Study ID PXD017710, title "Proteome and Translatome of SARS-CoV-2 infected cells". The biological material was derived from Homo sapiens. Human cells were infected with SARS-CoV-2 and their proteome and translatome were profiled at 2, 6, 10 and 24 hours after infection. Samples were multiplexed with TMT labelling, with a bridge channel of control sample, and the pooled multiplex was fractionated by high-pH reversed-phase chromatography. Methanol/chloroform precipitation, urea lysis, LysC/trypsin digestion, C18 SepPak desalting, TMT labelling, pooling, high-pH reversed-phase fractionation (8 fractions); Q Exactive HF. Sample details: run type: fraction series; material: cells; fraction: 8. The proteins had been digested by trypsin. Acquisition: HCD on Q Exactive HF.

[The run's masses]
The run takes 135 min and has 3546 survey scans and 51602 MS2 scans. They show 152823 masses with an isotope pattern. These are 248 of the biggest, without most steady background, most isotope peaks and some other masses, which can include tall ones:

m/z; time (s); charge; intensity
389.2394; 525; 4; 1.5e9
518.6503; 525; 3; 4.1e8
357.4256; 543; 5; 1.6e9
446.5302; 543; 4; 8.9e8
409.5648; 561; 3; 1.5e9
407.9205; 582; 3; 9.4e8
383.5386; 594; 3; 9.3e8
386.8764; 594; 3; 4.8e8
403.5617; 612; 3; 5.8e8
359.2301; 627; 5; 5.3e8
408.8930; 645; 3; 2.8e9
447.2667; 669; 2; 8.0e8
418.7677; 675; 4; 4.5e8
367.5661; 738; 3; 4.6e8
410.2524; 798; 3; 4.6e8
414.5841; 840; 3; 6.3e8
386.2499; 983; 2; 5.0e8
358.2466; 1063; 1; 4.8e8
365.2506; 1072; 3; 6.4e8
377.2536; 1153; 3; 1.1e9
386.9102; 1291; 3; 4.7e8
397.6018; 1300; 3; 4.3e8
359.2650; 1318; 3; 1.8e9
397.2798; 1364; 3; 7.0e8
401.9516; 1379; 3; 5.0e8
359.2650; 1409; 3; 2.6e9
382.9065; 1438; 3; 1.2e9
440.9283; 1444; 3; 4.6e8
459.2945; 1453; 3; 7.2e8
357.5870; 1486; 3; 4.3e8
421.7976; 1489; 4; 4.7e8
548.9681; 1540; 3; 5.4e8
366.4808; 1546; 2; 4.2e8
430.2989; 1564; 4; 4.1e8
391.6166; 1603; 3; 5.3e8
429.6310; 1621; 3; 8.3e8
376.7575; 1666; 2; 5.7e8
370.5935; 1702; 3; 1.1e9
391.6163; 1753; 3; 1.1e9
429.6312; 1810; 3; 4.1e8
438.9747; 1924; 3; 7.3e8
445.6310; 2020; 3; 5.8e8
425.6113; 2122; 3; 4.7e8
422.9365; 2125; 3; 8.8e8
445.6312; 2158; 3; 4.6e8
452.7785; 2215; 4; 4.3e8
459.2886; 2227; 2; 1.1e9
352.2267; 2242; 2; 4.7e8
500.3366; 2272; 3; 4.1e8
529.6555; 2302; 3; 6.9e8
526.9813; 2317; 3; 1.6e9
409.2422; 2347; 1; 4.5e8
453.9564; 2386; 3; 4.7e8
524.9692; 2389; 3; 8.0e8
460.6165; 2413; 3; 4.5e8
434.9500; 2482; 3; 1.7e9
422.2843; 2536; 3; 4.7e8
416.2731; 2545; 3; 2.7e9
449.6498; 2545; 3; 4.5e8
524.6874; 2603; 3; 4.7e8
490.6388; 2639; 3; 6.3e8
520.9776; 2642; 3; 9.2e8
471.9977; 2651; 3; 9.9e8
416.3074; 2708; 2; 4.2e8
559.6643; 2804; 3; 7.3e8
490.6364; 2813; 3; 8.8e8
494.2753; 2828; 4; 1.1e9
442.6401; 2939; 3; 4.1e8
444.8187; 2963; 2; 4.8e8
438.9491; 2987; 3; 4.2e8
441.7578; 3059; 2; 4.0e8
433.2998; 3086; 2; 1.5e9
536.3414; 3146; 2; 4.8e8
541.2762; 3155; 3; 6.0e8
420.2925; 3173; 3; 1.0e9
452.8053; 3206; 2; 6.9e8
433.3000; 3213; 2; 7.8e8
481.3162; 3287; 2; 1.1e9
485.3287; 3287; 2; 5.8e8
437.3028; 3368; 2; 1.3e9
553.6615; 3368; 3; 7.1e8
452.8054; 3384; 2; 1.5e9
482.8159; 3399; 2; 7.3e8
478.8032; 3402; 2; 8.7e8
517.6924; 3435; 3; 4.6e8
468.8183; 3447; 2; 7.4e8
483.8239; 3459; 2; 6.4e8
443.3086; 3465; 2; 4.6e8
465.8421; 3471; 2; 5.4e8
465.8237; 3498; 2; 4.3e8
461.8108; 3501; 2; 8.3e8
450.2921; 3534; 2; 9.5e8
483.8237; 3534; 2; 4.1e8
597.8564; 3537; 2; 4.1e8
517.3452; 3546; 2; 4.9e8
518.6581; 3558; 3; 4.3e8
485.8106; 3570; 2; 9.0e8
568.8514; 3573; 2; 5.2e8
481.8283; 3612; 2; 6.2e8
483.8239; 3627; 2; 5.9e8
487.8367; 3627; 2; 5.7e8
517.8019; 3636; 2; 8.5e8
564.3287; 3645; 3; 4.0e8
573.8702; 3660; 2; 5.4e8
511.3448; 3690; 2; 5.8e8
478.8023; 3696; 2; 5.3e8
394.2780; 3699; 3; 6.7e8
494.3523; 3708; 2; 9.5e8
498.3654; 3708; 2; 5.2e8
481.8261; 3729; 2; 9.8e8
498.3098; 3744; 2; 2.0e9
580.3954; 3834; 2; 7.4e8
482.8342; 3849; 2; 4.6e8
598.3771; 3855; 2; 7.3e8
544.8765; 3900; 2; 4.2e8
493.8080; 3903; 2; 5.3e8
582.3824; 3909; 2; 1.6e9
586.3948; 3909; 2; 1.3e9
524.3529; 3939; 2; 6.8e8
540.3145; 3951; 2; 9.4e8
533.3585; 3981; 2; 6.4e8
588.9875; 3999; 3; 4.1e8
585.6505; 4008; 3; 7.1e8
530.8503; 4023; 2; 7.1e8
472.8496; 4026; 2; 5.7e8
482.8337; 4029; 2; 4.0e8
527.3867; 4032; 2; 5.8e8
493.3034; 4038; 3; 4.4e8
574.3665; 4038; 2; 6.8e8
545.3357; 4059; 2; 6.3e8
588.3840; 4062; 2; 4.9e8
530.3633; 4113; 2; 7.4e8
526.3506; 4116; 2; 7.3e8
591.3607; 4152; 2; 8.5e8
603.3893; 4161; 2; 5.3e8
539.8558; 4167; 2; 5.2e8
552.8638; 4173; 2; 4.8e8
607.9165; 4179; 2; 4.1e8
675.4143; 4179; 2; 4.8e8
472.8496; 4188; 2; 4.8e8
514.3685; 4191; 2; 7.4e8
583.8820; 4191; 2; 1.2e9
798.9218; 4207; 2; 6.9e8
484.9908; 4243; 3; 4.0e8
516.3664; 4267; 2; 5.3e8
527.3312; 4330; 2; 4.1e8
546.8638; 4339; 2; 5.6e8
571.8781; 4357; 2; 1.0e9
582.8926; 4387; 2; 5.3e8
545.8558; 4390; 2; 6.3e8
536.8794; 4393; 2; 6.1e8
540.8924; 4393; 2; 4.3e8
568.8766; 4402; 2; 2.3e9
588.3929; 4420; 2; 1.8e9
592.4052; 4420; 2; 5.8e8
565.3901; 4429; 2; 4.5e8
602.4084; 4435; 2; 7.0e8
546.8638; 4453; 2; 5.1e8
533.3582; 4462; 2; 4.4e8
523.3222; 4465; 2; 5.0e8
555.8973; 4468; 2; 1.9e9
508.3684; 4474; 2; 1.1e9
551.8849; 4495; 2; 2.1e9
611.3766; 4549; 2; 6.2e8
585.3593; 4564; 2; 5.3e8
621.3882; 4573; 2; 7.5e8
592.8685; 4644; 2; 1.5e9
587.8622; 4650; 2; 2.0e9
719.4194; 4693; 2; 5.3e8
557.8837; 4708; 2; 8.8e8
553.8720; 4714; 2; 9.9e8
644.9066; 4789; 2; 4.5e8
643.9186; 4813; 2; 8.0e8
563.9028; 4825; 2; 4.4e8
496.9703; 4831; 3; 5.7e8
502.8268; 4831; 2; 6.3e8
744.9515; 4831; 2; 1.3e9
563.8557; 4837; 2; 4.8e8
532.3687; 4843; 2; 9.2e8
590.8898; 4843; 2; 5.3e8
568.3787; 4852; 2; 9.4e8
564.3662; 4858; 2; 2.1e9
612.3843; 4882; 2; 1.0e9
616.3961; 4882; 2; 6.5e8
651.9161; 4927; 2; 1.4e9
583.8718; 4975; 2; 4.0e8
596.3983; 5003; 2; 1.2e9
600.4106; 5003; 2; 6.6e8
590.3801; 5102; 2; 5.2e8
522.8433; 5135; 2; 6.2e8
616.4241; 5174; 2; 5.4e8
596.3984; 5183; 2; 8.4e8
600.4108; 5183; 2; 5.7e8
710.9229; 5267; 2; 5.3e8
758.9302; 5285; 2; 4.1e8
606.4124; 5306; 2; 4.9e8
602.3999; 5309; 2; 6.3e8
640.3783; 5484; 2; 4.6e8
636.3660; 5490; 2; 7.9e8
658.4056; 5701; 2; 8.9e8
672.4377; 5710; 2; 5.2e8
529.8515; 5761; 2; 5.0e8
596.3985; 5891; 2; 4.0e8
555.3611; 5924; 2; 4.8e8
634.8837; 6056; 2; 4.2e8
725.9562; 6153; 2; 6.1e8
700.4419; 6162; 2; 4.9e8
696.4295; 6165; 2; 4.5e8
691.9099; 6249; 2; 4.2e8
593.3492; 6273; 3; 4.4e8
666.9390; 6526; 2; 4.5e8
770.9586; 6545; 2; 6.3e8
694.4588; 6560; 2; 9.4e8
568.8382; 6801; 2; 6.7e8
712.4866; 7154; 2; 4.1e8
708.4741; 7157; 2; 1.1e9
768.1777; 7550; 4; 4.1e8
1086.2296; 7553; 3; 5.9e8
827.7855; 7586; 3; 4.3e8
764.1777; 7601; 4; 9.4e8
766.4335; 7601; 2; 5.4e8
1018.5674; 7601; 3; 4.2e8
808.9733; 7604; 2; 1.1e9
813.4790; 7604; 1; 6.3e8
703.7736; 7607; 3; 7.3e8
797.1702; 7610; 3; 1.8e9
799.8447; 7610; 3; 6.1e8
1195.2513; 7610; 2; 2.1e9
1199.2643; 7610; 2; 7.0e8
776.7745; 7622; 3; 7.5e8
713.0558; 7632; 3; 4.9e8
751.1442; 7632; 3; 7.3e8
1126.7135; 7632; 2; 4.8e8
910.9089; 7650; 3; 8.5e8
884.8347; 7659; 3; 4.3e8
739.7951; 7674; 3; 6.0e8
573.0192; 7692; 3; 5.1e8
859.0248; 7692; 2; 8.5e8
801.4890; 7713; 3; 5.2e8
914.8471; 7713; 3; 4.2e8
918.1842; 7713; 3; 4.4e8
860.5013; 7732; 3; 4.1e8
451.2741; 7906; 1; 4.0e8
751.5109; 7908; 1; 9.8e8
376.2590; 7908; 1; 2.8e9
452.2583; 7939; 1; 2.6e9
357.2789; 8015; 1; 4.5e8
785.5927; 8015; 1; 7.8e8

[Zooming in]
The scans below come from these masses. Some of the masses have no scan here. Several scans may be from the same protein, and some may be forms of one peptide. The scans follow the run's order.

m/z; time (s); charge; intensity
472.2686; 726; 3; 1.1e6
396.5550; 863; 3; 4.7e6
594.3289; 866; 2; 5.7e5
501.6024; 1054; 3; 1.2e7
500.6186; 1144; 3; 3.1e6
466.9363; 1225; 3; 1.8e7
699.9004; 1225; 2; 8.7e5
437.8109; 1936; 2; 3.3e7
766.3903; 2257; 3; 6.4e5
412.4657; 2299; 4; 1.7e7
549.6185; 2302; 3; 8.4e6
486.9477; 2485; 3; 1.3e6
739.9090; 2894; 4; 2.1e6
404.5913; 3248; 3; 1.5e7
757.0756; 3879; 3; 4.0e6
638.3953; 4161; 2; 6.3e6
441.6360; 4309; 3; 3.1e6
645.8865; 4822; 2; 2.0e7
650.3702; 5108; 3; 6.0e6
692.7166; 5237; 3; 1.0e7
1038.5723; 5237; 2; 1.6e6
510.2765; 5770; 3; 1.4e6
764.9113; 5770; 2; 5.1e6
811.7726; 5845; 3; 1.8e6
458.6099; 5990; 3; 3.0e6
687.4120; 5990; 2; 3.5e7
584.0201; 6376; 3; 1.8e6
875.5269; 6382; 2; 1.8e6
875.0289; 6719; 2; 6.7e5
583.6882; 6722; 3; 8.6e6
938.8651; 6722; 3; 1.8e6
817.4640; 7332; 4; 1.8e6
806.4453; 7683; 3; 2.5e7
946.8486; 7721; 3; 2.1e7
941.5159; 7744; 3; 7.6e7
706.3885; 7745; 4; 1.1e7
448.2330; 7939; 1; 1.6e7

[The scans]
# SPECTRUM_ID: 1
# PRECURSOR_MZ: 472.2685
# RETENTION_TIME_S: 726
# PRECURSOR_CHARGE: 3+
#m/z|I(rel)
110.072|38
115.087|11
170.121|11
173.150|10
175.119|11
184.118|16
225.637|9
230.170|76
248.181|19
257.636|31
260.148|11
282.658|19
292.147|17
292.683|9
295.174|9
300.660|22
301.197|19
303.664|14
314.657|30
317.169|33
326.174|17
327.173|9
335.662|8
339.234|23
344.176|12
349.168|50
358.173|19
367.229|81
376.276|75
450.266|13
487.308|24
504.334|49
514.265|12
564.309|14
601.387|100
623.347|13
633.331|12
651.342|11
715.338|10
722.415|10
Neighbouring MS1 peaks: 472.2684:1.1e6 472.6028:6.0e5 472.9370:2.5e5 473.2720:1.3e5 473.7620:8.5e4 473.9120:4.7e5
Labelled peaks: 110.072 H immonium; 184.118 b1++; 230.170 whole tag; 257.636 b2++; 292.683 y3-NH3++; 301.197 y3++; 314.657 b3++; 339.234 a1; 349.168 b4-H2O++; 358.173 b4++; 367.229 b1; 376.276 y1; 450.266 b2-CH4SO; 487.308 y2-NH3; 504.334 y2; 514.265 b2; 564.309 b3-CH4SO; 601.387 y3; 651.342 b4-CH4SO; 715.338 b4
First choice: (+229.16)-HM(+15.99)NSVPQK(+229.16)
Reliability: secure, 99%

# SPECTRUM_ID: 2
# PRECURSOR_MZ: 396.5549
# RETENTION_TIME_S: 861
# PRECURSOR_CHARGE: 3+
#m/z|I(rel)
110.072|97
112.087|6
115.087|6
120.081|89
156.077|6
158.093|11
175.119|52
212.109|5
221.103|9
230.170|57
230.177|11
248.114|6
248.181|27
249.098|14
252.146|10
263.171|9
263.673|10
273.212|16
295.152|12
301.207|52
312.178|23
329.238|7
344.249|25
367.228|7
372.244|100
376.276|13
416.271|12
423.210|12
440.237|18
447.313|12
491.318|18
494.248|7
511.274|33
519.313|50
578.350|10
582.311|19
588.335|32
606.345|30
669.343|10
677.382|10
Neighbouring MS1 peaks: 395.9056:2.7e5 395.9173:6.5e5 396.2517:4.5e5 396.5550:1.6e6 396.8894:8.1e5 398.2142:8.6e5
Labelled peaks: 110.072 H immonium; 112.087 R-NH3 immonium; 120.081 F immonium; 158.093 y1-NH3; 175.119 y1; 212.109 y3-NH3++; 230.170 whole tag; 273.212 a1; 295.152 y2-NH3; 301.207 b1; 312.178 y2; 344.249 a2; 372.244 b2; 423.210 y3-NH3; 440.237 y3; 491.318 a3; 494.248 y4-NH3; 511.274 y4; 519.313 b3; 578.350 a4; 582.311 y5; 588.335 b4-H2O; 606.345 b4; 669.343 y6; 677.382 b5
First choice: (+229.16)-AAFSAAQHR
Reliability: secure, 99%

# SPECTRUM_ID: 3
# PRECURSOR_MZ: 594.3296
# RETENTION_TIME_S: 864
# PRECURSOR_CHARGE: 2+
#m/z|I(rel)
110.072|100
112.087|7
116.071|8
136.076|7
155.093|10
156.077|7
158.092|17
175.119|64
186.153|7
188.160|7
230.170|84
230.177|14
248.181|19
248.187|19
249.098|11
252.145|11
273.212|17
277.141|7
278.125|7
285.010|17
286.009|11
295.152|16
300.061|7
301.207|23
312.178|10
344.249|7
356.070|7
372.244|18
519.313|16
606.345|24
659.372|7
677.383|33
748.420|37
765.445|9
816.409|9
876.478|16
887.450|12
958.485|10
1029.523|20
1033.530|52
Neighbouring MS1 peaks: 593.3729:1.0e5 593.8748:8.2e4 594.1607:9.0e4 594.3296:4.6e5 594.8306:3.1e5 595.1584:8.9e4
Same neutral mass as scan 2, in a different charge state and at about the same time. Shared peaks include scan 2's b1, b2, b3, b4, b5, y1 and y2.
Labelled peaks: 110.072 H immonium; 112.087 R-NH3 immonium; 158.092 y1-NH3; 175.119 y1; 230.170 whole tag; 273.212 a1; 295.152 y2-NH3; 301.207 b1; 312.178 y2; 344.249 a2; 372.244 b2; 519.313 b3; 606.345 b4; 659.372 b5-H2O; 677.383 b5; 748.420 b6; 816.409 y7; 876.478 b7; 887.450 y8
First choice: (+229.16)-AAFSAAQHR
Reliability: secure, 99%

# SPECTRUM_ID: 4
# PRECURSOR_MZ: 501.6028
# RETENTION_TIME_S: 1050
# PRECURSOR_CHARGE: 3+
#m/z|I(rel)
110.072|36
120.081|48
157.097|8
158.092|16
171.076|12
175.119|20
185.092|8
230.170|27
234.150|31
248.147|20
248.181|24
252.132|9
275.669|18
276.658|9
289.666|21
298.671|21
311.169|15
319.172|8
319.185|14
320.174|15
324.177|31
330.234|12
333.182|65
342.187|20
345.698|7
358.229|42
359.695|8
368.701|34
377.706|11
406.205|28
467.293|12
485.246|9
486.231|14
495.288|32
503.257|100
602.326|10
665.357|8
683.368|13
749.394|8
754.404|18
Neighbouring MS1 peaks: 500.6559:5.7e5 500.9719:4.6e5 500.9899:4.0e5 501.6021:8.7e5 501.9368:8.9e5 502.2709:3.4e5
Labelled peaks: 110.072 H immonium; 120.081 F immonium; 157.097 internal PS-CO; 158.092 y1-NH3; 175.119 y1; 185.092 internal PS; 230.170 whole tag; 248.147 b2++; 252.132 y5++; 289.666 b3-H2O++; 298.671 b3++; 319.172 y3; 330.234 a1; 333.182 b4-H2O++; 342.187 b4++; 358.229 b1; 368.701 b5-H2O++; 377.706 b5++; 406.205 y4; 467.293 a2; 485.246 y5-H2O; 486.231 y5-NH3; 495.288 b2; 503.257 y5; 602.326 y6; 665.357 b4-H2O; 683.368 b4; 749.394 y7; 754.404 b5
First choice: (+229.16)-QHTSAFVPSSGR
Reliability: secure, 99%

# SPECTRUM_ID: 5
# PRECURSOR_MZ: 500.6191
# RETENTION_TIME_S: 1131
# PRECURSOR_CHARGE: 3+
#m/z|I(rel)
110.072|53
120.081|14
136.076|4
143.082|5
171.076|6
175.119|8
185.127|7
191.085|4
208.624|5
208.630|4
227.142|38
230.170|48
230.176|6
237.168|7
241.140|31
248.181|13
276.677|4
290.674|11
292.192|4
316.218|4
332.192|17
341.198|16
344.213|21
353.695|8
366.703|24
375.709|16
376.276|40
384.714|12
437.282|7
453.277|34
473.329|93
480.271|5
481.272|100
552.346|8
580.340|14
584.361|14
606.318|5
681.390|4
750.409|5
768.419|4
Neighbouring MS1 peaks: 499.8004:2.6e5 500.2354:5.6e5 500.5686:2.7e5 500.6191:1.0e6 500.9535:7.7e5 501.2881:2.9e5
Labelled peaks: 110.072 H immonium; 230.170 whole tag; 237.168 y2++; 241.140 b3++; 290.674 b4++; 316.218 a2; 332.192 b5-H2O++; 341.198 b5++; 344.213 b2; 375.709 b6-H2O++; 376.276 y1; 384.714 b6++; 453.277 a3; 473.329 y2; 481.272 b3; 552.346 a4; 580.340 b4; 584.361 y3-NH3; 681.390 b5; 750.409 b6-H2O; 768.419 b6
First choice: (+229.16)-GGHVTSMQPK(+229.16)
Reliability: secure, 99%

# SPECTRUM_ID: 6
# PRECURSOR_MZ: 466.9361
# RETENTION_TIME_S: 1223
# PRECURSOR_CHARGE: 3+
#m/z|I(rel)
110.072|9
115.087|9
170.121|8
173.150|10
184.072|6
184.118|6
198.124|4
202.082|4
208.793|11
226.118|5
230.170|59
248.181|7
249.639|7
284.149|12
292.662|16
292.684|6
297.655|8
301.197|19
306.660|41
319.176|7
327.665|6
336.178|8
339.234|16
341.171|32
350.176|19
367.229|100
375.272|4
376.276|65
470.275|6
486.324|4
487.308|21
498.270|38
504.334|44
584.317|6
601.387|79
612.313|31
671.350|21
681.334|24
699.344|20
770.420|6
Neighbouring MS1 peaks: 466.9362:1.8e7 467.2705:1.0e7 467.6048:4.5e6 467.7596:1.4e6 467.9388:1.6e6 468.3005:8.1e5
Against scan 1, the neutral mass is about 16.00 Da lighter. Recurring here: that scan's b1, b1++, y1, y2, y3 and y3++. Moved by the same mass, divided by the ion's charge: that scan's b2 to 498.270, b2++ to 249.639, b3++ to 306.660, b4 to 699.344, b4++ to 350.176.
Labelled peaks: 110.072 H immonium; 184.072 internal NS-H2O; 184.118 b1++; 198.124 internal PQ-CO; 202.082 internal NS; 226.118 internal PQ; 230.170 whole tag; 249.639 b2++; 292.684 y3-NH3++; 297.655 b3-H2O++; 301.197 y3++; 306.660 b3++; 339.234 a1; 341.171 b4-H2O++; 350.176 b4++; 367.229 b1; 376.276 y1; 470.275 a2; 486.324 y2-H2O; 487.308 y2-NH3; 498.270 b2; 504.334 y2; 584.317 a3; 601.387 y3; 612.313 b3; 671.350 a4; 681.334 b4-H2O; 699.344 b4
First choice: (+229.16)-HMNSVPQK(+229.16)
Reliability: secure, 99%

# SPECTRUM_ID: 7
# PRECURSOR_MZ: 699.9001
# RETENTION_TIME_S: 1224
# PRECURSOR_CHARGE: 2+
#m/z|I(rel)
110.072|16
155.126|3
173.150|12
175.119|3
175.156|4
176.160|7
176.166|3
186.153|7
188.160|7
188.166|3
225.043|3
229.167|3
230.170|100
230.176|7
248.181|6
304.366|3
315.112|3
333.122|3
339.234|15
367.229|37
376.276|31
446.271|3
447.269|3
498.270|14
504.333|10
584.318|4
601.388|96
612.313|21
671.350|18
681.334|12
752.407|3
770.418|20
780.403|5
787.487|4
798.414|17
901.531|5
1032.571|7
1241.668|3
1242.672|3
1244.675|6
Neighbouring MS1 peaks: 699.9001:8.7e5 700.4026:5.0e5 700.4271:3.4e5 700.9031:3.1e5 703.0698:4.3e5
The same neutral mass as scan 6, in a different charge state and at about the same time. Shared peaks include scan 6's b1, b2, b3, y1, y2 and y3.
Labelled peaks: 110.072 H immonium; 230.170 whole tag; 315.112 internal MNS-H2O; 333.122 internal MNS; 339.234 a1; 367.229 b1; 376.276 y1; 498.270 b2; 504.333 y2; 584.318 a3; 601.388 y3; 612.313 b3; 681.334 b4-H2O; 770.418 a5; 780.403 b5-H2O; 787.487 y5; 798.414 b5; 901.531 y6; 1032.571 y7
First choice: (+229.16)-HMNSVPQK(+229.16)
Reliability: secure, 99%

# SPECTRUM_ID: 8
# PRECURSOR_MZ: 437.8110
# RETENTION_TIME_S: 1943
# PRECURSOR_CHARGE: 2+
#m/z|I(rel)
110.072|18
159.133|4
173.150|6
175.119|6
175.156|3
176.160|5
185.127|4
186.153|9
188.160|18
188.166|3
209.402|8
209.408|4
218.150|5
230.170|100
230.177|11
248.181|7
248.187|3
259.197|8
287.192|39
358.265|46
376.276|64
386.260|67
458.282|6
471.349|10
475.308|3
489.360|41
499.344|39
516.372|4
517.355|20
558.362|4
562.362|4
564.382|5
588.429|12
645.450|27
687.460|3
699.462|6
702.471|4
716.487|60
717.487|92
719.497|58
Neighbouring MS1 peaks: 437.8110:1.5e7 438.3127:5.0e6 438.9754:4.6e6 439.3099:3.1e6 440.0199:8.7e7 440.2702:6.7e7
Labelled peaks: none made
First choice: unassigned

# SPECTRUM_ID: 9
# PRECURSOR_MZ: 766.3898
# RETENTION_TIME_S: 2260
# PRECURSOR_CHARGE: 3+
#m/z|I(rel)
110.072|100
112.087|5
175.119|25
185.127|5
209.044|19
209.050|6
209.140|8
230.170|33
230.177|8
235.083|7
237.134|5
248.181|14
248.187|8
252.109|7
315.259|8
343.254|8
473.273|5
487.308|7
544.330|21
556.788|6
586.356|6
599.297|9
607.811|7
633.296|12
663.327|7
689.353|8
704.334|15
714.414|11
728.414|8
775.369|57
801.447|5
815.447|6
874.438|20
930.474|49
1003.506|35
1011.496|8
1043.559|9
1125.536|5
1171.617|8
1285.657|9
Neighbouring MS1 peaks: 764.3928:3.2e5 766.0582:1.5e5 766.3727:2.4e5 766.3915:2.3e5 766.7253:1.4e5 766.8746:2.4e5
Labelled peaks: 110.072 H immonium; 112.087 R-NH3 immonium; 175.119 y1; 209.140 internal HV-CO; 230.170 whole tag; 237.134 internal HV; 252.109 internal NH; 315.259 a1; 343.254 b1; 487.308 b3; 544.330 b4; 633.296 y6; 704.334 y7; 728.414 b6; 775.369 y8; 815.447 b7; 874.438 y9; 930.474 b8; 1011.496 y10; 1043.559 b9; 1125.536 y11; 1171.617 b10; 1285.657 b11
First choice: (+229.16)-LSGGPSSDLQNHVAAGSGQER with an M+1 precursor
Reliability: secure, 99%

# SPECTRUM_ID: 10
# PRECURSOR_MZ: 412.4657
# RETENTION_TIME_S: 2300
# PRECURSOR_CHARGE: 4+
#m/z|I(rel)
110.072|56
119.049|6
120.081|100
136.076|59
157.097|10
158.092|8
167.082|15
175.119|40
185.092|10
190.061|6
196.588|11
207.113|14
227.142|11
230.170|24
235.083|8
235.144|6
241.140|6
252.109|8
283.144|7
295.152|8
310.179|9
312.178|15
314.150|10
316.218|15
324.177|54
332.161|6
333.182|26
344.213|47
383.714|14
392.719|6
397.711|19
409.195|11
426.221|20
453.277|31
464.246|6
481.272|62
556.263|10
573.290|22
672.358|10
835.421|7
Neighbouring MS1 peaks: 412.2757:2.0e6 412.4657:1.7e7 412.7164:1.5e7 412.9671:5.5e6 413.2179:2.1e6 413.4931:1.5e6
Labelled peaks: 110.072 H immonium; 120.081 F immonium; 136.076 Y immonium; 157.097 internal PS-CO; 158.092 y1-NH3; 167.082 internal PS-H2O; 175.119 y1; 185.092 internal PS; 230.170 whole tag; 241.140 b2++; 252.109 internal NH; 295.152 y2-NH3; 312.178 y2; 314.150 internal PSF-H2O; 316.218 a1; 324.177 b4-H2O++; 332.161 internal PSF; 333.182 b4++; 344.213 b1; 397.711 b5-H2O++; 409.195 y3-NH3; 426.221 y3; 453.277 a2; 464.246 b2-NH3; 481.272 b2; 556.263 y4-NH3; 573.290 y4; 672.358 y5; 835.421 y6
First choice: (+229.16)-NHPSFYVFNHR
Reliability: secure, 99%

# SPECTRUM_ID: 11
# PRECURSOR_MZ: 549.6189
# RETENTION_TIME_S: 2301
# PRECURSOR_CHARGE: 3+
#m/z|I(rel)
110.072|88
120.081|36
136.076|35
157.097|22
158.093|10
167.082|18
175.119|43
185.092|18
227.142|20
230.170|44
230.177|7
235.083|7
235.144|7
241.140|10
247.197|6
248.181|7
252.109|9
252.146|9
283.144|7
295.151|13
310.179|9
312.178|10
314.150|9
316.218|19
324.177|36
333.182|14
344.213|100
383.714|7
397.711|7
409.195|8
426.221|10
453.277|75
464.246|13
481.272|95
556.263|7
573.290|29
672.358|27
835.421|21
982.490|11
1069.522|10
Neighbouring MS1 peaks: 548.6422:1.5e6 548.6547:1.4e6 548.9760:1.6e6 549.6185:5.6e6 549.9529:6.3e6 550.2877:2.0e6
The same neutral mass as scan 10, at another charge and at about the same time. Recurring here: that scan's b2++, b4++, y1, y2, y3, y4, y5 and y6.
Labelled peaks: 110.072 H immonium; 120.081 F immonium; 136.076 Y immonium; 157.097 internal PS-CO; 158.093 y1-NH3; 167.082 internal PS-H2O; 175.119 y1; 185.092 internal PS; 230.170 whole tag; 241.140 b2++; 252.109 internal NH; 295.151 y2-NH3; 312.178 y2; 316.218 a1; 324.177 b4-H2O++; 333.182 b4++; 344.213 b1; 397.711 b5-H2O++; 409.195 y3-NH3; 426.221 y3; 453.277 a2; 464.246 b2-NH3; 481.272 b2; 556.263 y4-NH3; 573.290 y4; 672.358 y5; 835.421 y6; 982.490 y7; 1069.522 y8
First choice: (+229.16)-NHPSFYVFNHR
Reliability: secure, 99%

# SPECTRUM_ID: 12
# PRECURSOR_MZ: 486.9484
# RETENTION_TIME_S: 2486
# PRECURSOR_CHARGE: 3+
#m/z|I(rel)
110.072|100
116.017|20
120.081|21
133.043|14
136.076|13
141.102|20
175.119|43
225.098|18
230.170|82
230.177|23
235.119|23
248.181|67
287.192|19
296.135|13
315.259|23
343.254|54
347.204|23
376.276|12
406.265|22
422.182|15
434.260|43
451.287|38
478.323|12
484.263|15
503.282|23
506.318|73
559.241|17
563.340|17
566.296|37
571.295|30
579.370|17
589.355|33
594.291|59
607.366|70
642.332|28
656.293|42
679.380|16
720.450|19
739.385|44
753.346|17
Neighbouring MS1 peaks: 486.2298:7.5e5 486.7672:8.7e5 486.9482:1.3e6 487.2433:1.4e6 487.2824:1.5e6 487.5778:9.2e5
Labelled peaks: 110.072 H immonium; 136.076 Y immonium; 175.119 y1; 225.098 internal SH; 230.170 whole tag; 296.135 internal ASH; 315.259 a1; 343.254 b1; 347.204 y3; 478.323 a2; 484.263 y4; 506.318 b2; 571.295 y5; 579.370 a3; 589.355 b3-H2O; 607.366 b3; 642.332 y6; 720.450 b4; 739.385 y7
First choice: (+229.16)-LYTLPASHATR
Reliability: secure, 99%
Looks chimeric with: (+229.16)-GFC(+57.02)LPPHC(+57.02)SR [z=3] - 422.182 y3; 434.260 b2; 559.241 y4; 594.291 b3; 656.293 y5; 753.346 y6

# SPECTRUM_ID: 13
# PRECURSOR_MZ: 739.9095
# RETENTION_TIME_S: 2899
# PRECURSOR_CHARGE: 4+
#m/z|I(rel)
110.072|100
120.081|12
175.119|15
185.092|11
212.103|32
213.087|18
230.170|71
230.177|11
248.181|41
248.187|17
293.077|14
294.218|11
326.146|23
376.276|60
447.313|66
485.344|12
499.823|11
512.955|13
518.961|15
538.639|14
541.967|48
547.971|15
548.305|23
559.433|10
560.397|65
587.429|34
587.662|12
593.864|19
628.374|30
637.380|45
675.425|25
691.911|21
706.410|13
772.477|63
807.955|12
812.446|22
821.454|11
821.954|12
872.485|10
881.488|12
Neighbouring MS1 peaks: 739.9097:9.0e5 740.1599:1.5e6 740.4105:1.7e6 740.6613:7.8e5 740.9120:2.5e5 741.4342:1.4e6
Labelled peaks: 110.072 H immonium; 120.081 F immonium; 185.092 internal PD-CO; 212.103 internal PN; 213.087 internal PD; 230.170 whole tag; 294.218 b1++; 326.146 internal TSH; 376.276 y1; 447.313 y2; 499.823 b5++; 518.961 b11+++; 547.971 b12+++; 548.305 b12+++ M+1; 559.433 a1; 560.397 y3; 587.429 b1; 593.864 b7++; 628.374 b8-H2O++; 637.380 b8++; 675.425 y4; 772.477 y5; 812.446 b12-H2O++; 821.454 b12++; 821.954 b12++ M+1
First choice: (+229.16)-K(+229.16)PNTVSTSHSGSFAPNNPDLAK(+229.16)
Reliability: secure, 99%

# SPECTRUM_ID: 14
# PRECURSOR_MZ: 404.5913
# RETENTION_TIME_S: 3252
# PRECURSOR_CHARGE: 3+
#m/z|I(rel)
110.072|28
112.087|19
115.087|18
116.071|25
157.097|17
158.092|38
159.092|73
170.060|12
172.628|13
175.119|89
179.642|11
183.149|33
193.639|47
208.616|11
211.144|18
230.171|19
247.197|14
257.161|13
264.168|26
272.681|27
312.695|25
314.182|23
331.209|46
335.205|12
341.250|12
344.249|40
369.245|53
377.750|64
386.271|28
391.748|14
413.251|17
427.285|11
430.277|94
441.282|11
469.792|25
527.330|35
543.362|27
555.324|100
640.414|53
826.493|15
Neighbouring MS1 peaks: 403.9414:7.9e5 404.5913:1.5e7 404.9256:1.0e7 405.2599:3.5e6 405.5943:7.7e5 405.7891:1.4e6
Labelled peaks: 112.087 R-NH3 immonium; 157.097 internal VG; 158.092 y1-NH3; 159.092 W immonium; 175.119 y1; 183.149 internal PI-CO; 193.639 b1++; 211.144 internal PI; 230.171 whole tag; 257.161 y2-NH3; 314.182 y3-NH3; 331.209 y3; 335.205 b3++; 386.271 b1; 391.748 b4++; 413.251 y4-NH3; 430.277 y4; 441.282 b5++; 469.792 b6++; 543.362 y5; 555.324 b2-NH3; 640.414 y6; 826.493 y7
First choice: (+229.16)-RWPIVGVR
Reliability: secure, 99%

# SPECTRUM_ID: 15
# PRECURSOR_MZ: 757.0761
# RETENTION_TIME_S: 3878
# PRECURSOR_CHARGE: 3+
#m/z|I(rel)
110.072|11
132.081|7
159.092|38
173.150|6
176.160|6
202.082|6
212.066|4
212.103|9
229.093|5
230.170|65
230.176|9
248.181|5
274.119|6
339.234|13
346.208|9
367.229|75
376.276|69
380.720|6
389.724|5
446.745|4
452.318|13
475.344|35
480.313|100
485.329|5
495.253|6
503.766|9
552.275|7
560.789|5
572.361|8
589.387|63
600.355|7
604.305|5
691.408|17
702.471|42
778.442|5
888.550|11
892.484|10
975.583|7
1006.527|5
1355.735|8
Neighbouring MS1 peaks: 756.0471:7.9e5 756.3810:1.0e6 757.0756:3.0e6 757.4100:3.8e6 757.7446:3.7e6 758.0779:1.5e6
Labelled peaks: 110.072 H immonium; 159.092 W immonium; 202.082 internal NS; 212.103 internal PN; 229.093 internal NN; 230.170 whole tag; 274.119 internal SW; 339.234 a1; 346.208 b4++; 367.229 b1; 376.276 y1; 380.720 b5-H2O++; 389.724 b5++; 446.745 b6++; 452.318 a2; 475.344 y2; 480.313 b2; 495.253 b7-NH3++; 503.766 b7++; 552.275 b8-NH3++; 560.789 b8++; 572.361 y3-NH3; 589.387 y3; 604.305 b9++; 691.408 b4; 702.471 y4; 778.442 b5; 888.550 y5; 892.484 b6; 975.583 y6; 1006.527 b7
First choice: (+229.16)-HLPNSNNNSSSWLNVK(+229.16)
Reliability: secure, 99%

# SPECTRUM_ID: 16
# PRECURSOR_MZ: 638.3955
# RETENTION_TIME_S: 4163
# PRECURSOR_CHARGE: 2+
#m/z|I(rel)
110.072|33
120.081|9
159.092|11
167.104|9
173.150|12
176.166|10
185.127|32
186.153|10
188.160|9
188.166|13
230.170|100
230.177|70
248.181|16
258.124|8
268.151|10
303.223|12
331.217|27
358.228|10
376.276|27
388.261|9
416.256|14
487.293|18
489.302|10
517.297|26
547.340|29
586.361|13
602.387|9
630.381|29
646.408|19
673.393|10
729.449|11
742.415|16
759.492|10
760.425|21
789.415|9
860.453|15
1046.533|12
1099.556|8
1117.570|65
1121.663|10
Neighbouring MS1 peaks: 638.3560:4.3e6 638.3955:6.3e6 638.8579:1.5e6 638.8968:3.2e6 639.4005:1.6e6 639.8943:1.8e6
Labelled peaks: 159.092 W immonium; 230.170 whole tag; 303.223 a1; 331.217 b1; 376.276 y1; 489.302 a2; 517.297 b2; 547.340 y3; 602.387 a3; 630.381 b3; 646.408 y4; 729.449 b4; 759.492 y5
First choice: (+229.16)-TWLVGNK(+229.16)
Reliability: secure, 99%

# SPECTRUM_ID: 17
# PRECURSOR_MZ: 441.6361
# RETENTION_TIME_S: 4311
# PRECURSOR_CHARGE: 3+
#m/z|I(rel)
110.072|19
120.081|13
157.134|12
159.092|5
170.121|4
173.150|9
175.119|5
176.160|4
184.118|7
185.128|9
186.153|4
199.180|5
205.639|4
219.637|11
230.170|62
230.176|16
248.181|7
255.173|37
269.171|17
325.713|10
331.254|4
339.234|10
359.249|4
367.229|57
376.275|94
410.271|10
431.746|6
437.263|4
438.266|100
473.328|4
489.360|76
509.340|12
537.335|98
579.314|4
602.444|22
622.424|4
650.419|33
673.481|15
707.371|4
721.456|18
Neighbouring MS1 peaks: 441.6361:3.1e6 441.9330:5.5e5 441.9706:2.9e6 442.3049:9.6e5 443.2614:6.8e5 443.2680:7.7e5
Labelled peaks: 110.072 H immonium; 157.134 internal LA-CO; 184.118 b1++; 185.128 internal LA; 219.637 b2++; 230.170 whole tag; 269.171 b3++; 325.713 b4++; 339.234 a1; 359.249 y1-NH3; 367.229 b1; 376.275 y1; 410.271 a2; 438.266 b2; 489.360 y2; 509.340 a3; 537.335 b3; 602.444 y3; 622.424 a4; 650.419 b4; 673.481 y4; 721.456 b5
First choice: (+229.16)-HAVLALLK(+229.16)
Reliability: secure, 99%

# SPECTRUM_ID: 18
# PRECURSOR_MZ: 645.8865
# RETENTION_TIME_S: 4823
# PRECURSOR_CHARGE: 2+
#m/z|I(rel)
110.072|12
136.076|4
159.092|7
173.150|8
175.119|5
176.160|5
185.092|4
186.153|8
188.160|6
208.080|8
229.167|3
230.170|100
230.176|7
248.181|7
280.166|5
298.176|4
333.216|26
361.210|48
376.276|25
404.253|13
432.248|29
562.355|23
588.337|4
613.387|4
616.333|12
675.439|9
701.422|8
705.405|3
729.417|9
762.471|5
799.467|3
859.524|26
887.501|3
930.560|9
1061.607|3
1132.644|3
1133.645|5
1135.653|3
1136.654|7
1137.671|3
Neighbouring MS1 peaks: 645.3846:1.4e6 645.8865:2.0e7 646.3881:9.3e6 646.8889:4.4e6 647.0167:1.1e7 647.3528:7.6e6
Labelled peaks: 159.092 W immonium; 185.092 internal PS; 230.170 whole tag; 280.166 internal PSL-H2O; 298.176 internal PSL; 333.216 a1; 361.210 b1; 376.276 y1; 404.253 a2; 432.248 b2; 562.355 y2; 588.337 a4; 616.333 b4; 675.439 y3; 701.422 a5; 729.417 b5; 762.471 y4; 859.524 y5; 930.560 y6
First choice: (+229.16)-MAPSLWK(+229.16)
Reliability: secure, 99%

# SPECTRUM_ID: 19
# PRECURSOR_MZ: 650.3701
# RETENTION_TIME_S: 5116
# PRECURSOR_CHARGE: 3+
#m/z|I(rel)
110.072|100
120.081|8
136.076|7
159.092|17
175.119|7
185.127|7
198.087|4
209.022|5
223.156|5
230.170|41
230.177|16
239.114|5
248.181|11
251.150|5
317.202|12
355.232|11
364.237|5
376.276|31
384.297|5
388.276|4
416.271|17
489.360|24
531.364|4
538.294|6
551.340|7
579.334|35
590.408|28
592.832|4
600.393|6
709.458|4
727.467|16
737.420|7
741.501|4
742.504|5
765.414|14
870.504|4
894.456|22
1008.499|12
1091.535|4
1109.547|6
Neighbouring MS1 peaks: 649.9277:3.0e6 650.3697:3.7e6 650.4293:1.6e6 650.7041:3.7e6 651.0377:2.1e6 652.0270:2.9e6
Labelled peaks: 110.072 H immonium; 136.076 Y immonium; 159.092 W immonium; 223.156 internal LH-CO; 230.170 whole tag; 239.114 internal HT; 251.150 internal LH; 317.202 b1; 355.232 y4-H2O++; 364.237 y4++; 376.276 y1; 388.276 a2; 416.271 b2; 489.360 y2; 551.340 a3; 579.334 b3; 590.408 y3; 709.458 y4-H2O; 727.467 y4; 737.420 a4; 765.414 b4; 894.456 b5; 1008.499 b6; 1091.535 b7-H2O; 1109.547 b7
First choice: (+229.16)-SVYWENTLHTLK(+229.16)
Reliability: secure, 99%

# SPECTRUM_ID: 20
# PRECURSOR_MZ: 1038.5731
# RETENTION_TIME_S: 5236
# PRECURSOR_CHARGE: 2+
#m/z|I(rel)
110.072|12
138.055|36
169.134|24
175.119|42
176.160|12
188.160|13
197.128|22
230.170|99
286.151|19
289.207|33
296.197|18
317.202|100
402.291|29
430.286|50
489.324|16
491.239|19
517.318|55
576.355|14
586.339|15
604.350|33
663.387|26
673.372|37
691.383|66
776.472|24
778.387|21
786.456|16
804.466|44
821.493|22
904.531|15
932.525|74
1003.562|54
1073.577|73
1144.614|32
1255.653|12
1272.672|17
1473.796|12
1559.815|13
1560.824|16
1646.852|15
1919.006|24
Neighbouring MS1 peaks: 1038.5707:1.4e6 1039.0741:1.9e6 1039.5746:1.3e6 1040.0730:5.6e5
Labelled peaks: 169.134 internal PV-CO; 175.119 y1; 197.128 internal PV; 230.170 whole tag; 286.151 y2-NH3; 289.207 a1; 296.197 internal PVV; 317.202 b1; 402.291 a2; 430.286 b2; 489.324 a3; 491.239 y4; 517.318 b3; 576.355 a4; 586.339 b4-H2O; 604.350 b4; 663.387 a5; 673.372 b5-H2O; 691.383 b5; 776.472 a6; 778.387 y7; 786.456 b6-H2O; 804.466 b6; 904.531 a7; 932.525 b7; 1003.562 b8; 1073.577 y10; 1144.614 y11; 1255.653 y12-NH3; 1272.672 y12; 1559.815 y15; 1560.824 y15 M+1; 1646.852 y16
First choice: (+229.16)-SLSSSLQAPVVSTVGMQR
Reliability: secure, 99%

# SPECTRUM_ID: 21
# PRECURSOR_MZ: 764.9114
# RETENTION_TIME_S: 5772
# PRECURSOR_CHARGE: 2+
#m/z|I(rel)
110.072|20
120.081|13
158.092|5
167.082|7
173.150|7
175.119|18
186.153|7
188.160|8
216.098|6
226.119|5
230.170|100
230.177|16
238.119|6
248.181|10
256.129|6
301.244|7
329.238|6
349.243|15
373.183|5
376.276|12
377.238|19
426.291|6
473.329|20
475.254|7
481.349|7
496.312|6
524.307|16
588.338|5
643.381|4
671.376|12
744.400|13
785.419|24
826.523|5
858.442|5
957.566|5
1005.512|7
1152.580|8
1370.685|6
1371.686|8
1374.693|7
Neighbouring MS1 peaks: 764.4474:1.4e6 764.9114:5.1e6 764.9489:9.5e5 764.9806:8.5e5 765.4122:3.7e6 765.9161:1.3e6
Labelled peaks: 120.081 F immonium; 158.092 y1-NH3; 175.119 y1; 230.170 whole tag; 238.119 internal PSA-H2O; 256.129 internal PSA; 349.243 a1; 373.183 y3-NH3; 377.238 b1; 496.312 a2; 524.307 b2; 643.381 a3; 671.376 b3; 744.400 y7; 785.419 b4; 858.442 y8; 1005.512 y9; 1152.580 y10
First choice: (+229.16)-FFFNPSAVSQR
Reliability: secure, 99%

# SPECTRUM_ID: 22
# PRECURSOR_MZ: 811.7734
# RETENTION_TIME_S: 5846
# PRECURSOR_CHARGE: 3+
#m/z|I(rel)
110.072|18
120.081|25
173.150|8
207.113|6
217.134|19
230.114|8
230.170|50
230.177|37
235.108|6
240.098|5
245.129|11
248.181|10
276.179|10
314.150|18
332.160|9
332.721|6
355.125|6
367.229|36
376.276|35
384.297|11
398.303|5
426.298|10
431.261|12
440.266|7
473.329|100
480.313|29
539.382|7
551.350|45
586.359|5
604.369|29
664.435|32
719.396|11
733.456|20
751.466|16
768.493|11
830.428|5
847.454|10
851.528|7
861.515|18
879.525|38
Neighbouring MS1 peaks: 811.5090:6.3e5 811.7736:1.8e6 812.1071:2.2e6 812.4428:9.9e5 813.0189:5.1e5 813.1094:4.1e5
Labelled peaks: 110.072 H immonium; 120.081 F immonium; 207.113 internal FS-CO; 217.134 internal PF-CO; 230.114 internal TQ; 230.170 whole tag; 235.108 internal FS; 245.129 internal PF; 276.179 b3++; 314.150 internal PFS-H2O; 332.160 internal PFS; 332.721 b4++; 367.229 b1; 376.276 y1; 431.261 b6-H2O++; 440.266 b6++; 473.329 y2; 480.313 b2; 551.350 b3; 586.359 y3-H2O; 604.369 y3; 664.435 b4; 719.396 y4; 733.456 b5-H2O; 751.466 b5; 830.428 y5-NH3; 847.454 y5; 851.528 a6; 861.515 b6-H2O; 879.525 b6
First choice: (+229.16)-HLALSQPFSFTQQDMPK(+229.16)
Reliability: secure, 99%

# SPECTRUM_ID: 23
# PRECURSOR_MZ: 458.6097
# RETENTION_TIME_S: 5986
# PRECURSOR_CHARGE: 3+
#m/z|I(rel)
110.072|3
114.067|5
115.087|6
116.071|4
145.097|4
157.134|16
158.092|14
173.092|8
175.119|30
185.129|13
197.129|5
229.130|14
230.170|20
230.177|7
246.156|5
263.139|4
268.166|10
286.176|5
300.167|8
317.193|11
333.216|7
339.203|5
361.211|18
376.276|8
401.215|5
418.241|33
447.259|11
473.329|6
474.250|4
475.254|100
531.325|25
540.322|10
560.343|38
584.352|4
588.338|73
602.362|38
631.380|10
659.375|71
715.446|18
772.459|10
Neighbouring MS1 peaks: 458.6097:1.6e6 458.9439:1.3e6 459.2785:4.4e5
Labelled peaks: 145.097 internal TA-CO; 157.134 internal LA-CO; 158.092 y1-NH3; 173.092 internal TA; 175.119 y1; 185.129 internal LA; 229.130 y2-NH3; 230.170 whole tag; 246.156 y2; 268.166 internal ALT-H2O; 286.176 internal ALT; 300.167 y3-NH3; 317.193 y3; 333.216 a1; 361.211 b1; 401.215 y4-NH3; 418.241 y4; 447.259 a2; 475.254 b2; 531.325 y5; 560.343 a3; 584.352 y6-H2O; 588.338 b3; 602.362 y6; 631.380 a4; 659.375 b4; 715.446 y7; 772.459 b5
First choice: (+229.16)-MNLAIALTAAR
Reliability: secure, 99%

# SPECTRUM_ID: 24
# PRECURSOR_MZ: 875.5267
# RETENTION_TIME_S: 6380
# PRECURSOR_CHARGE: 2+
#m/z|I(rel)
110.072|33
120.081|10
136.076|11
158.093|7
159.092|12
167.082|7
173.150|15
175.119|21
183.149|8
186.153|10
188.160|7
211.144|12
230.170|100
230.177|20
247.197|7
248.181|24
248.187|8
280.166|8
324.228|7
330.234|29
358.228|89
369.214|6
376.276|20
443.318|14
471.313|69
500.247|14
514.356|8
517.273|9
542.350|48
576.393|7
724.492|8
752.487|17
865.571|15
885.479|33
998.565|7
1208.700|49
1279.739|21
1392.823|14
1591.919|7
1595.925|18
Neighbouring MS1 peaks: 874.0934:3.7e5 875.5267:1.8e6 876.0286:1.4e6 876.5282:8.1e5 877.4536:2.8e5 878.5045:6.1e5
Labelled peaks: 158.093 y1-NH3; 175.119 y1; 183.149 internal PL-CO; 211.144 internal PL; 230.170 whole tag; 324.228 internal PLL; 330.234 a1; 358.228 b1; 369.214 internal PSLA; 443.318 a2; 471.313 b2; 500.247 y5-NH3; 514.356 a3; 517.273 y5; 542.350 b3; 724.492 a5; 752.487 b5; 865.571 b6; 885.479 y9; 998.565 y10; 1208.700 y12; 1279.739 y13; 1392.823 y14
First choice: (+229.16)-QLAPLLPSLAPSSAR
Reliability: secure, 99%

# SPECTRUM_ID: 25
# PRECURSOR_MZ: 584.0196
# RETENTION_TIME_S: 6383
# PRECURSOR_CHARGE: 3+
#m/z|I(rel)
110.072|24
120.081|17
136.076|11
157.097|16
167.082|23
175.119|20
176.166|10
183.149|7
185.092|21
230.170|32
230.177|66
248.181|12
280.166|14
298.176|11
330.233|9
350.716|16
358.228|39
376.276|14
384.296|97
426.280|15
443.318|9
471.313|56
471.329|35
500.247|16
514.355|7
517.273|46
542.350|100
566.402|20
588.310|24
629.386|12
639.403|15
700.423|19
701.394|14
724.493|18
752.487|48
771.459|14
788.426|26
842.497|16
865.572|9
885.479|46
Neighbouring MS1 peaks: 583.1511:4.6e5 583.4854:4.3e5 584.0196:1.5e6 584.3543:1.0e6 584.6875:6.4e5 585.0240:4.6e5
The same neutral mass as scan 24, in a different charge state and at about the same time. Shared peaks include scan 24's b1, b2, b3, b5, b6, y1, y5 and y9.
Labelled peaks: 157.097 internal PS-CO; 167.082 internal PS-H2O; 175.119 y1; 185.092 internal PS; 230.170 whole tag; 280.166 internal LPS-H2O; 298.176 internal LPS; 330.233 a1; 358.228 b1; 443.318 a2; 471.313 b2; 500.247 y5-NH3; 514.355 a3; 517.273 y5; 542.350 b3; 588.310 y6; 639.403 b4; 701.394 y7; 724.493 a5; 752.487 b5; 788.426 y8; 865.572 b6; 885.479 y9
First choice: (+229.16)-QLAPLLPSLAPSSAR
Reliability: secure, 99%

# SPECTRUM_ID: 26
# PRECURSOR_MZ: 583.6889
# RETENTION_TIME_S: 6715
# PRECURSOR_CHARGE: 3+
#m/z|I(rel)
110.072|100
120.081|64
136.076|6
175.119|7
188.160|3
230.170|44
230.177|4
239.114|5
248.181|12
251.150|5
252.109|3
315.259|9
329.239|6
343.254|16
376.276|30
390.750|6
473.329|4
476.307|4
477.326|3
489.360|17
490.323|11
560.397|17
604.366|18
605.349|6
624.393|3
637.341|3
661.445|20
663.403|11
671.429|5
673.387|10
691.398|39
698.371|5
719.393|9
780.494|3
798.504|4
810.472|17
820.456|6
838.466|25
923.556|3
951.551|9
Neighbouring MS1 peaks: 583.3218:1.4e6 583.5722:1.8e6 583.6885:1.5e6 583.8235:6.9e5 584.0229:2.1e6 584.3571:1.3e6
Labelled peaks: 110.072 H immonium; 120.081 F immonium; 230.170 whole tag; 239.114 internal HT; 251.150 internal LH; 315.259 a1; 343.254 b1; 376.276 y1; 390.750 y5-H2O++; 489.360 y2; 490.323 b2; 560.397 y3; 604.366 b3; 661.445 y4; 663.403 a4; 673.387 b4-H2O; 691.398 b4; 780.494 y5-H2O; 798.504 y5; 810.472 a5; 820.456 b5-H2O; 838.466 b5; 923.556 a6; 951.551 b6
First choice: (+229.16)-IFNSFLHTALK(+229.16)
Reliability: secure, 99%

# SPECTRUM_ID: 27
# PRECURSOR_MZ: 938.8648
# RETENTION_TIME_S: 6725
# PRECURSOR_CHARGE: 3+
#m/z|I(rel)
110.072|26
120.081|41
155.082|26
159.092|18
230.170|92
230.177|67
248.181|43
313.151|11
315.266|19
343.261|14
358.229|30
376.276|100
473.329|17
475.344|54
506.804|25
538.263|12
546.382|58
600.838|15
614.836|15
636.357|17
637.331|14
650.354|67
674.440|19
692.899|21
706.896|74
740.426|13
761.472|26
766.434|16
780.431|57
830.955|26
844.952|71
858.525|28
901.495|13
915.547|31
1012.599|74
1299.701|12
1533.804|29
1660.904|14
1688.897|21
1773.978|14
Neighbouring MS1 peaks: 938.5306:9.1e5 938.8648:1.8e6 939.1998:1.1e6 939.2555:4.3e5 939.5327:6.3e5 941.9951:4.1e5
Labelled peaks: 120.081 F immonium; 155.082 internal PG; 159.092 W immonium; 230.170 whole tag; 313.151 internal PSQ; 358.229 b1; 376.276 y1; 475.344 y2; 506.804 y8++; 538.263 internal PGPSQA; 546.382 y3; 614.836 b9++; 650.354 b10++; 674.440 y4; 706.896 b11++; 740.426 b5-NH3; 761.472 y5; 780.431 b12++; 844.952 b13++; 858.525 y6; 901.495 b14++; 915.547 y7; 1012.599 y8; 1299.701 b10; 1660.904 a13; 1688.897 b13
First choice: (+229.16)-QVGSRPTSWALFELPGPSQAVK(+229.16) with an M+1 precursor
Reliability: secure, 99%

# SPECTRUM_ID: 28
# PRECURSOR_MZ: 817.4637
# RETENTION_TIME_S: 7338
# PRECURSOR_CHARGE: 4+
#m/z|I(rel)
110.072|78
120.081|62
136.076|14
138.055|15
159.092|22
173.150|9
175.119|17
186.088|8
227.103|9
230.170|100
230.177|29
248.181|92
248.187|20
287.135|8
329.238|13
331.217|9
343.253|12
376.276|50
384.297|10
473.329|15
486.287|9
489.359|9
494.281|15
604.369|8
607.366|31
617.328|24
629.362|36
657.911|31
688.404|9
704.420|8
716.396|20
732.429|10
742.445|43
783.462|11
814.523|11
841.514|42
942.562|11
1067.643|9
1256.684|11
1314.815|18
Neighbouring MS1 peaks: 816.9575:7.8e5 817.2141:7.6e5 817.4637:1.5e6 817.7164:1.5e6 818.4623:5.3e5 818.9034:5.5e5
Labelled peaks: none made
First choice: none found

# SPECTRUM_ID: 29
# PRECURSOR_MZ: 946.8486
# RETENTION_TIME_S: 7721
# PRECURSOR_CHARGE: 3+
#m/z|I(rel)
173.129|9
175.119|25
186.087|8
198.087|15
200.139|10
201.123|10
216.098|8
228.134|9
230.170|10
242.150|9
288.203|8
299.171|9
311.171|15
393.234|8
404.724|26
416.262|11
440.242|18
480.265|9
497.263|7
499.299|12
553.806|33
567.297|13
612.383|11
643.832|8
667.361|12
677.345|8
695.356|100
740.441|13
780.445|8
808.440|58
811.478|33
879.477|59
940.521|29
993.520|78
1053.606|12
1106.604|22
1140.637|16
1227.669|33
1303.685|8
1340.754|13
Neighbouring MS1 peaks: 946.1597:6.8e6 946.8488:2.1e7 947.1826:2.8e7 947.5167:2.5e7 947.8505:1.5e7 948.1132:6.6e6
Labelled peaks: 173.129 internal SL-CO; 175.119 y1; 186.087 internal AN; 198.087 internal SQ-H2O; 200.139 internal NL-CO; 201.123 internal SL; 216.098 internal SQ; 228.134 internal NL; 230.170 whole tag; 242.150 internal QL; 288.203 y2; 299.171 internal LAN; 393.234 b1; 416.262 y3; 480.265 b2; 499.299 y4-CH4SO; 567.297 b3; 612.383 y5-CH4SO; 667.361 a4; 677.345 b4-H2O; 695.356 b4; 740.441 y6-CH4SO; 780.445 a5; 808.440 b5; 811.478 y7-CH4SO; 879.477 b6; 940.521 y8-CH4SO; 993.520 b7; 1053.606 y9-CH4SO; 1106.604 b8; 1140.637 y10-CH4SO; 1227.669 y11-CH4SO; 1303.685 b10-H2O; 1340.754 y12-CH4SO
First choice: (+229.16)-YSSQLANLQSLLSSLEAQLM(+15.99)QIR
Reliability: secure, 99%

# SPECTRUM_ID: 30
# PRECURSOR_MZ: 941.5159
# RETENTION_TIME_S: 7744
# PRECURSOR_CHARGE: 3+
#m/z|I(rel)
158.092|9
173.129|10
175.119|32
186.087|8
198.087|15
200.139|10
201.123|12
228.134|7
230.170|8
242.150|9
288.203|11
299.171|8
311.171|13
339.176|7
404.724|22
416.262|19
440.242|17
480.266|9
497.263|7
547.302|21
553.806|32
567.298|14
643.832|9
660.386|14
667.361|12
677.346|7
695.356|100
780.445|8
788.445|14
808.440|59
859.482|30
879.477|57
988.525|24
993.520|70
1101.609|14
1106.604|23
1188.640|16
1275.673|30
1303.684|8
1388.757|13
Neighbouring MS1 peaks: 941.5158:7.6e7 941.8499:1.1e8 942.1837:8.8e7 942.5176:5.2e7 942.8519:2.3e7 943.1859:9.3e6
Against scan 29, the neutral mass is about 16.00 Da lighter. Recurring here: that scan's b4, b5, b6, b7, b8, y1, y2 and y3.
Labelled peaks: 158.092 y1-NH3; 173.129 internal SL-CO; 175.119 y1; 186.087 internal AN; 200.139 internal NL-CO; 201.123 internal SL; 228.134 internal NL; 230.170 whole tag; 242.150 internal QL; 288.203 y2; 299.171 internal LAN; 416.262 y3; 480.266 b2; 547.302 y4; 567.298 b3; 660.386 y5; 667.361 a4; 677.346 b4-H2O; 695.356 b4; 780.445 a5; 788.445 y6; 808.440 b5; 859.482 y7; 879.477 b6; 988.525 y8; 993.520 b7; 1101.609 y9; 1106.604 b8; 1188.640 y10; 1275.673 y11; 1303.684 b10-H2O; 1388.757 y12
First choice: (+229.16)-YSSQLANLQSLLSSLEAQLMQIR
Reliability: secure, 99%

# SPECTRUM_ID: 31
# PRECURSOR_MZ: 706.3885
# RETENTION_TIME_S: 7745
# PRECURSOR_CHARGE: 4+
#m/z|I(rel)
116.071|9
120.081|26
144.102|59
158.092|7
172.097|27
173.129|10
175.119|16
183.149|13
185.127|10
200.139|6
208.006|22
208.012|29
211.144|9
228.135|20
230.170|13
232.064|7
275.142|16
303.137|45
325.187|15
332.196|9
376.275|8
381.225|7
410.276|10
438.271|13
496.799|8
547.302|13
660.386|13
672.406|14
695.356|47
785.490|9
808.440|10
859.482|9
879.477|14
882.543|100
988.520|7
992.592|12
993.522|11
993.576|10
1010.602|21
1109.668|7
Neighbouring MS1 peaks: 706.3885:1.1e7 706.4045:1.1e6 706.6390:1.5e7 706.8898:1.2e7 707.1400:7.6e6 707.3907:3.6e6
Same neutral mass as scan 30, in a different charge state and at about the same time. Shared peaks include scan 30's b5, b6, b7, y1, y4, y5, y7 and y8.
Labelled peaks: 158.092 y1-NH3; 175.119 y1; 230.170 whole tag; 547.302 y4; 660.386 y5; 695.356 b4; 808.440 b5; 859.482 y7; 879.477 b6; 988.520 y8; 993.522 b7
First choice: (+229.16)-YSSQLANLQSLLSSLEAQLMQIR
Reliability: probable, 90%

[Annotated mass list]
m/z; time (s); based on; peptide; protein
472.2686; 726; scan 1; (+229.16)-HM(+15.99)NSVPQK(+229.16); NUP107
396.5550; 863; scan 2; (+229.16)-AAFSAAQHR; MMGT1
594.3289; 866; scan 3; (+229.16)-AAFSAAQHR; MMGT1
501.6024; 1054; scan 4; (+229.16)-QHTSAFVPSSGR; HERC4
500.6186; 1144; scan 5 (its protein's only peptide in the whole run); (+229.16)-GGHVTSMQPK(+229.16); KMT2D (rests on one peptide)
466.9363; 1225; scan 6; (+229.16)-HMNSVPQK(+229.16); NUP107
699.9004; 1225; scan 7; (+229.16)-HMNSVPQK(+229.16); NUP107
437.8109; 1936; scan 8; not assigned; -
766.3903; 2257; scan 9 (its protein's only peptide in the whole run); (+229.16)-LSGGPSSDLQNHVAAGSGQER with an M+1 precursor; KMT2D (rests on one peptide)
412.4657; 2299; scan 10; (+229.16)-NHPSFYVFNHR; MMGT1
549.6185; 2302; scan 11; (+229.16)-NHPSFYVFNHR; MMGT1
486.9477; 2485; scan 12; (+229.16)-LYTLPASHATR; TSC2
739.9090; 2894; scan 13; (+229.16)-K(+229.16)PNTVSTSHSGSFAPNNPDLAK(+229.16); RAP1GAP
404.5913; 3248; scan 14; (+229.16)-RWPIVGVR; GPD2
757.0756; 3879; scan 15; (+229.16)-HLPNSNNNSSSWLNVK(+229.16); PLEKHG3
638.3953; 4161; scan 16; (+229.16)-TWLVGNK(+229.16); TSC2
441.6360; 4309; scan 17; (+229.16)-HAVLALLK(+229.16); TSC2
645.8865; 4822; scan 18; (+229.16)-MAPSLWK(+229.16); MMGT1
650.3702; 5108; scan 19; (+229.16)-SVYWENTLHTLK(+229.16); NUP107
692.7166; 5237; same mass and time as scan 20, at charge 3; (+229.16)-SLSSSLQAPVVSTVGMQR; KRT20 (or a close relative)
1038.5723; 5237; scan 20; (+229.16)-SLSSSLQAPVVSTVGMQR; KRT20 (or a close relative)
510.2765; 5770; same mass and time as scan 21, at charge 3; (+229.16)-FFFNPSAVSQR; PLEKHG3
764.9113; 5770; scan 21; (+229.16)-FFFNPSAVSQR; PLEKHG3
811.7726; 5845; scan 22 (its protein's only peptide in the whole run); (+229.16)-HLALSQPFSFTQQDMPK(+229.16); SENP3 (rests on one peptide)
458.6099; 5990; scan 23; (+229.16)-MNLAIALTAAR; GPD2
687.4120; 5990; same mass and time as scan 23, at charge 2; (+229.16)-MNLAIALTAAR; GPD2
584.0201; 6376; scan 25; (+229.16)-QLAPLLPSLAPSSAR; HNRNPDL
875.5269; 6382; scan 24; (+229.16)-QLAPLLPSLAPSSAR; HNRNPDL
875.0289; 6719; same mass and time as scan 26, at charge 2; (+229.16)-IFNSFLHTALK(+229.16); HERC4
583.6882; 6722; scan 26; (+229.16)-IFNSFLHTALK(+229.16); HERC4
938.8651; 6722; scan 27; (+229.16)-QVGSRPTSWALFELPGPSQAVK(+229.16) with an M+1 precursor; PLEKHG3
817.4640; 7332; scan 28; not assigned; -
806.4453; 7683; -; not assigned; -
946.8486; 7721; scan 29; (+229.16)-YSSQLANLQSLLSSLEAQLM(+15.99)QIR; KRT20 (or a close relative)
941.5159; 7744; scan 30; (+229.16)-YSSQLANLQSLLSSLEAQLMQIR; KRT20 (or a close relative)
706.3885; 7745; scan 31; (+229.16)-YSSQLANLQSLLSSLEAQLMQIR; KRT20 (or a close relative)
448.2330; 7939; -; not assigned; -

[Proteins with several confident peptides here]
- Scans 1, 6, 7 and 19: 2 peptides of Nuclear pore complex protein Nup107 (NUP107, P57740). These scans cover residues 294-305 and 766-773 of its 925 residues.
- Scans 2, 3, 10, 11 and 18: 3 peptides of ER membrane protein complex subunit 5 (MMGT1, Q8N4V1). These scans cover residues 1-7, 20-28 and 86-96 of its 131 residues.
- Scans 4 and 26: 2 peptides of Probable E3 ubiquitin-protein ligase HERC4 (HERC4, Q5GLZ8). These scans cover residues 304-315 and 585-595 of its 1057 residues.
- Scans 5 and 9: 2 peptides of Histone-lysine N-methyltransferase 2D (KMT2D, O14686). These scans cover residues 398-407 and 3462-3482 of its 5537 residues.
- Scans 12, 16 and 17: 3 peptides of Tuberin (TSC2, P49815). These scans cover residues 99-106, 575-585 and 1059-1065 of its 1807 residues.
- Scans 14 and 23: 2 peptides of Glycerol-3-phosphate dehydrogenase, mitochondrial (GPD2, P43304). These scans cover residues 228-238 and 518-525 of its 727 residues.
- Scans 15, 21 and 27: 3 peptides of Pleckstrin homology domain-containing family G member 3 (PLEKHG3, A1L390). These scans cover residues 57-72, 776-797 and 1015-1025 of its 1219 residues.
- Scans 20, 29, 30 and 31: 2 peptides of Keratin, type I cytoskeletal 20 (KRT20, P35900). These scans cover residues 11-28 and 321-343 of its 424 residues.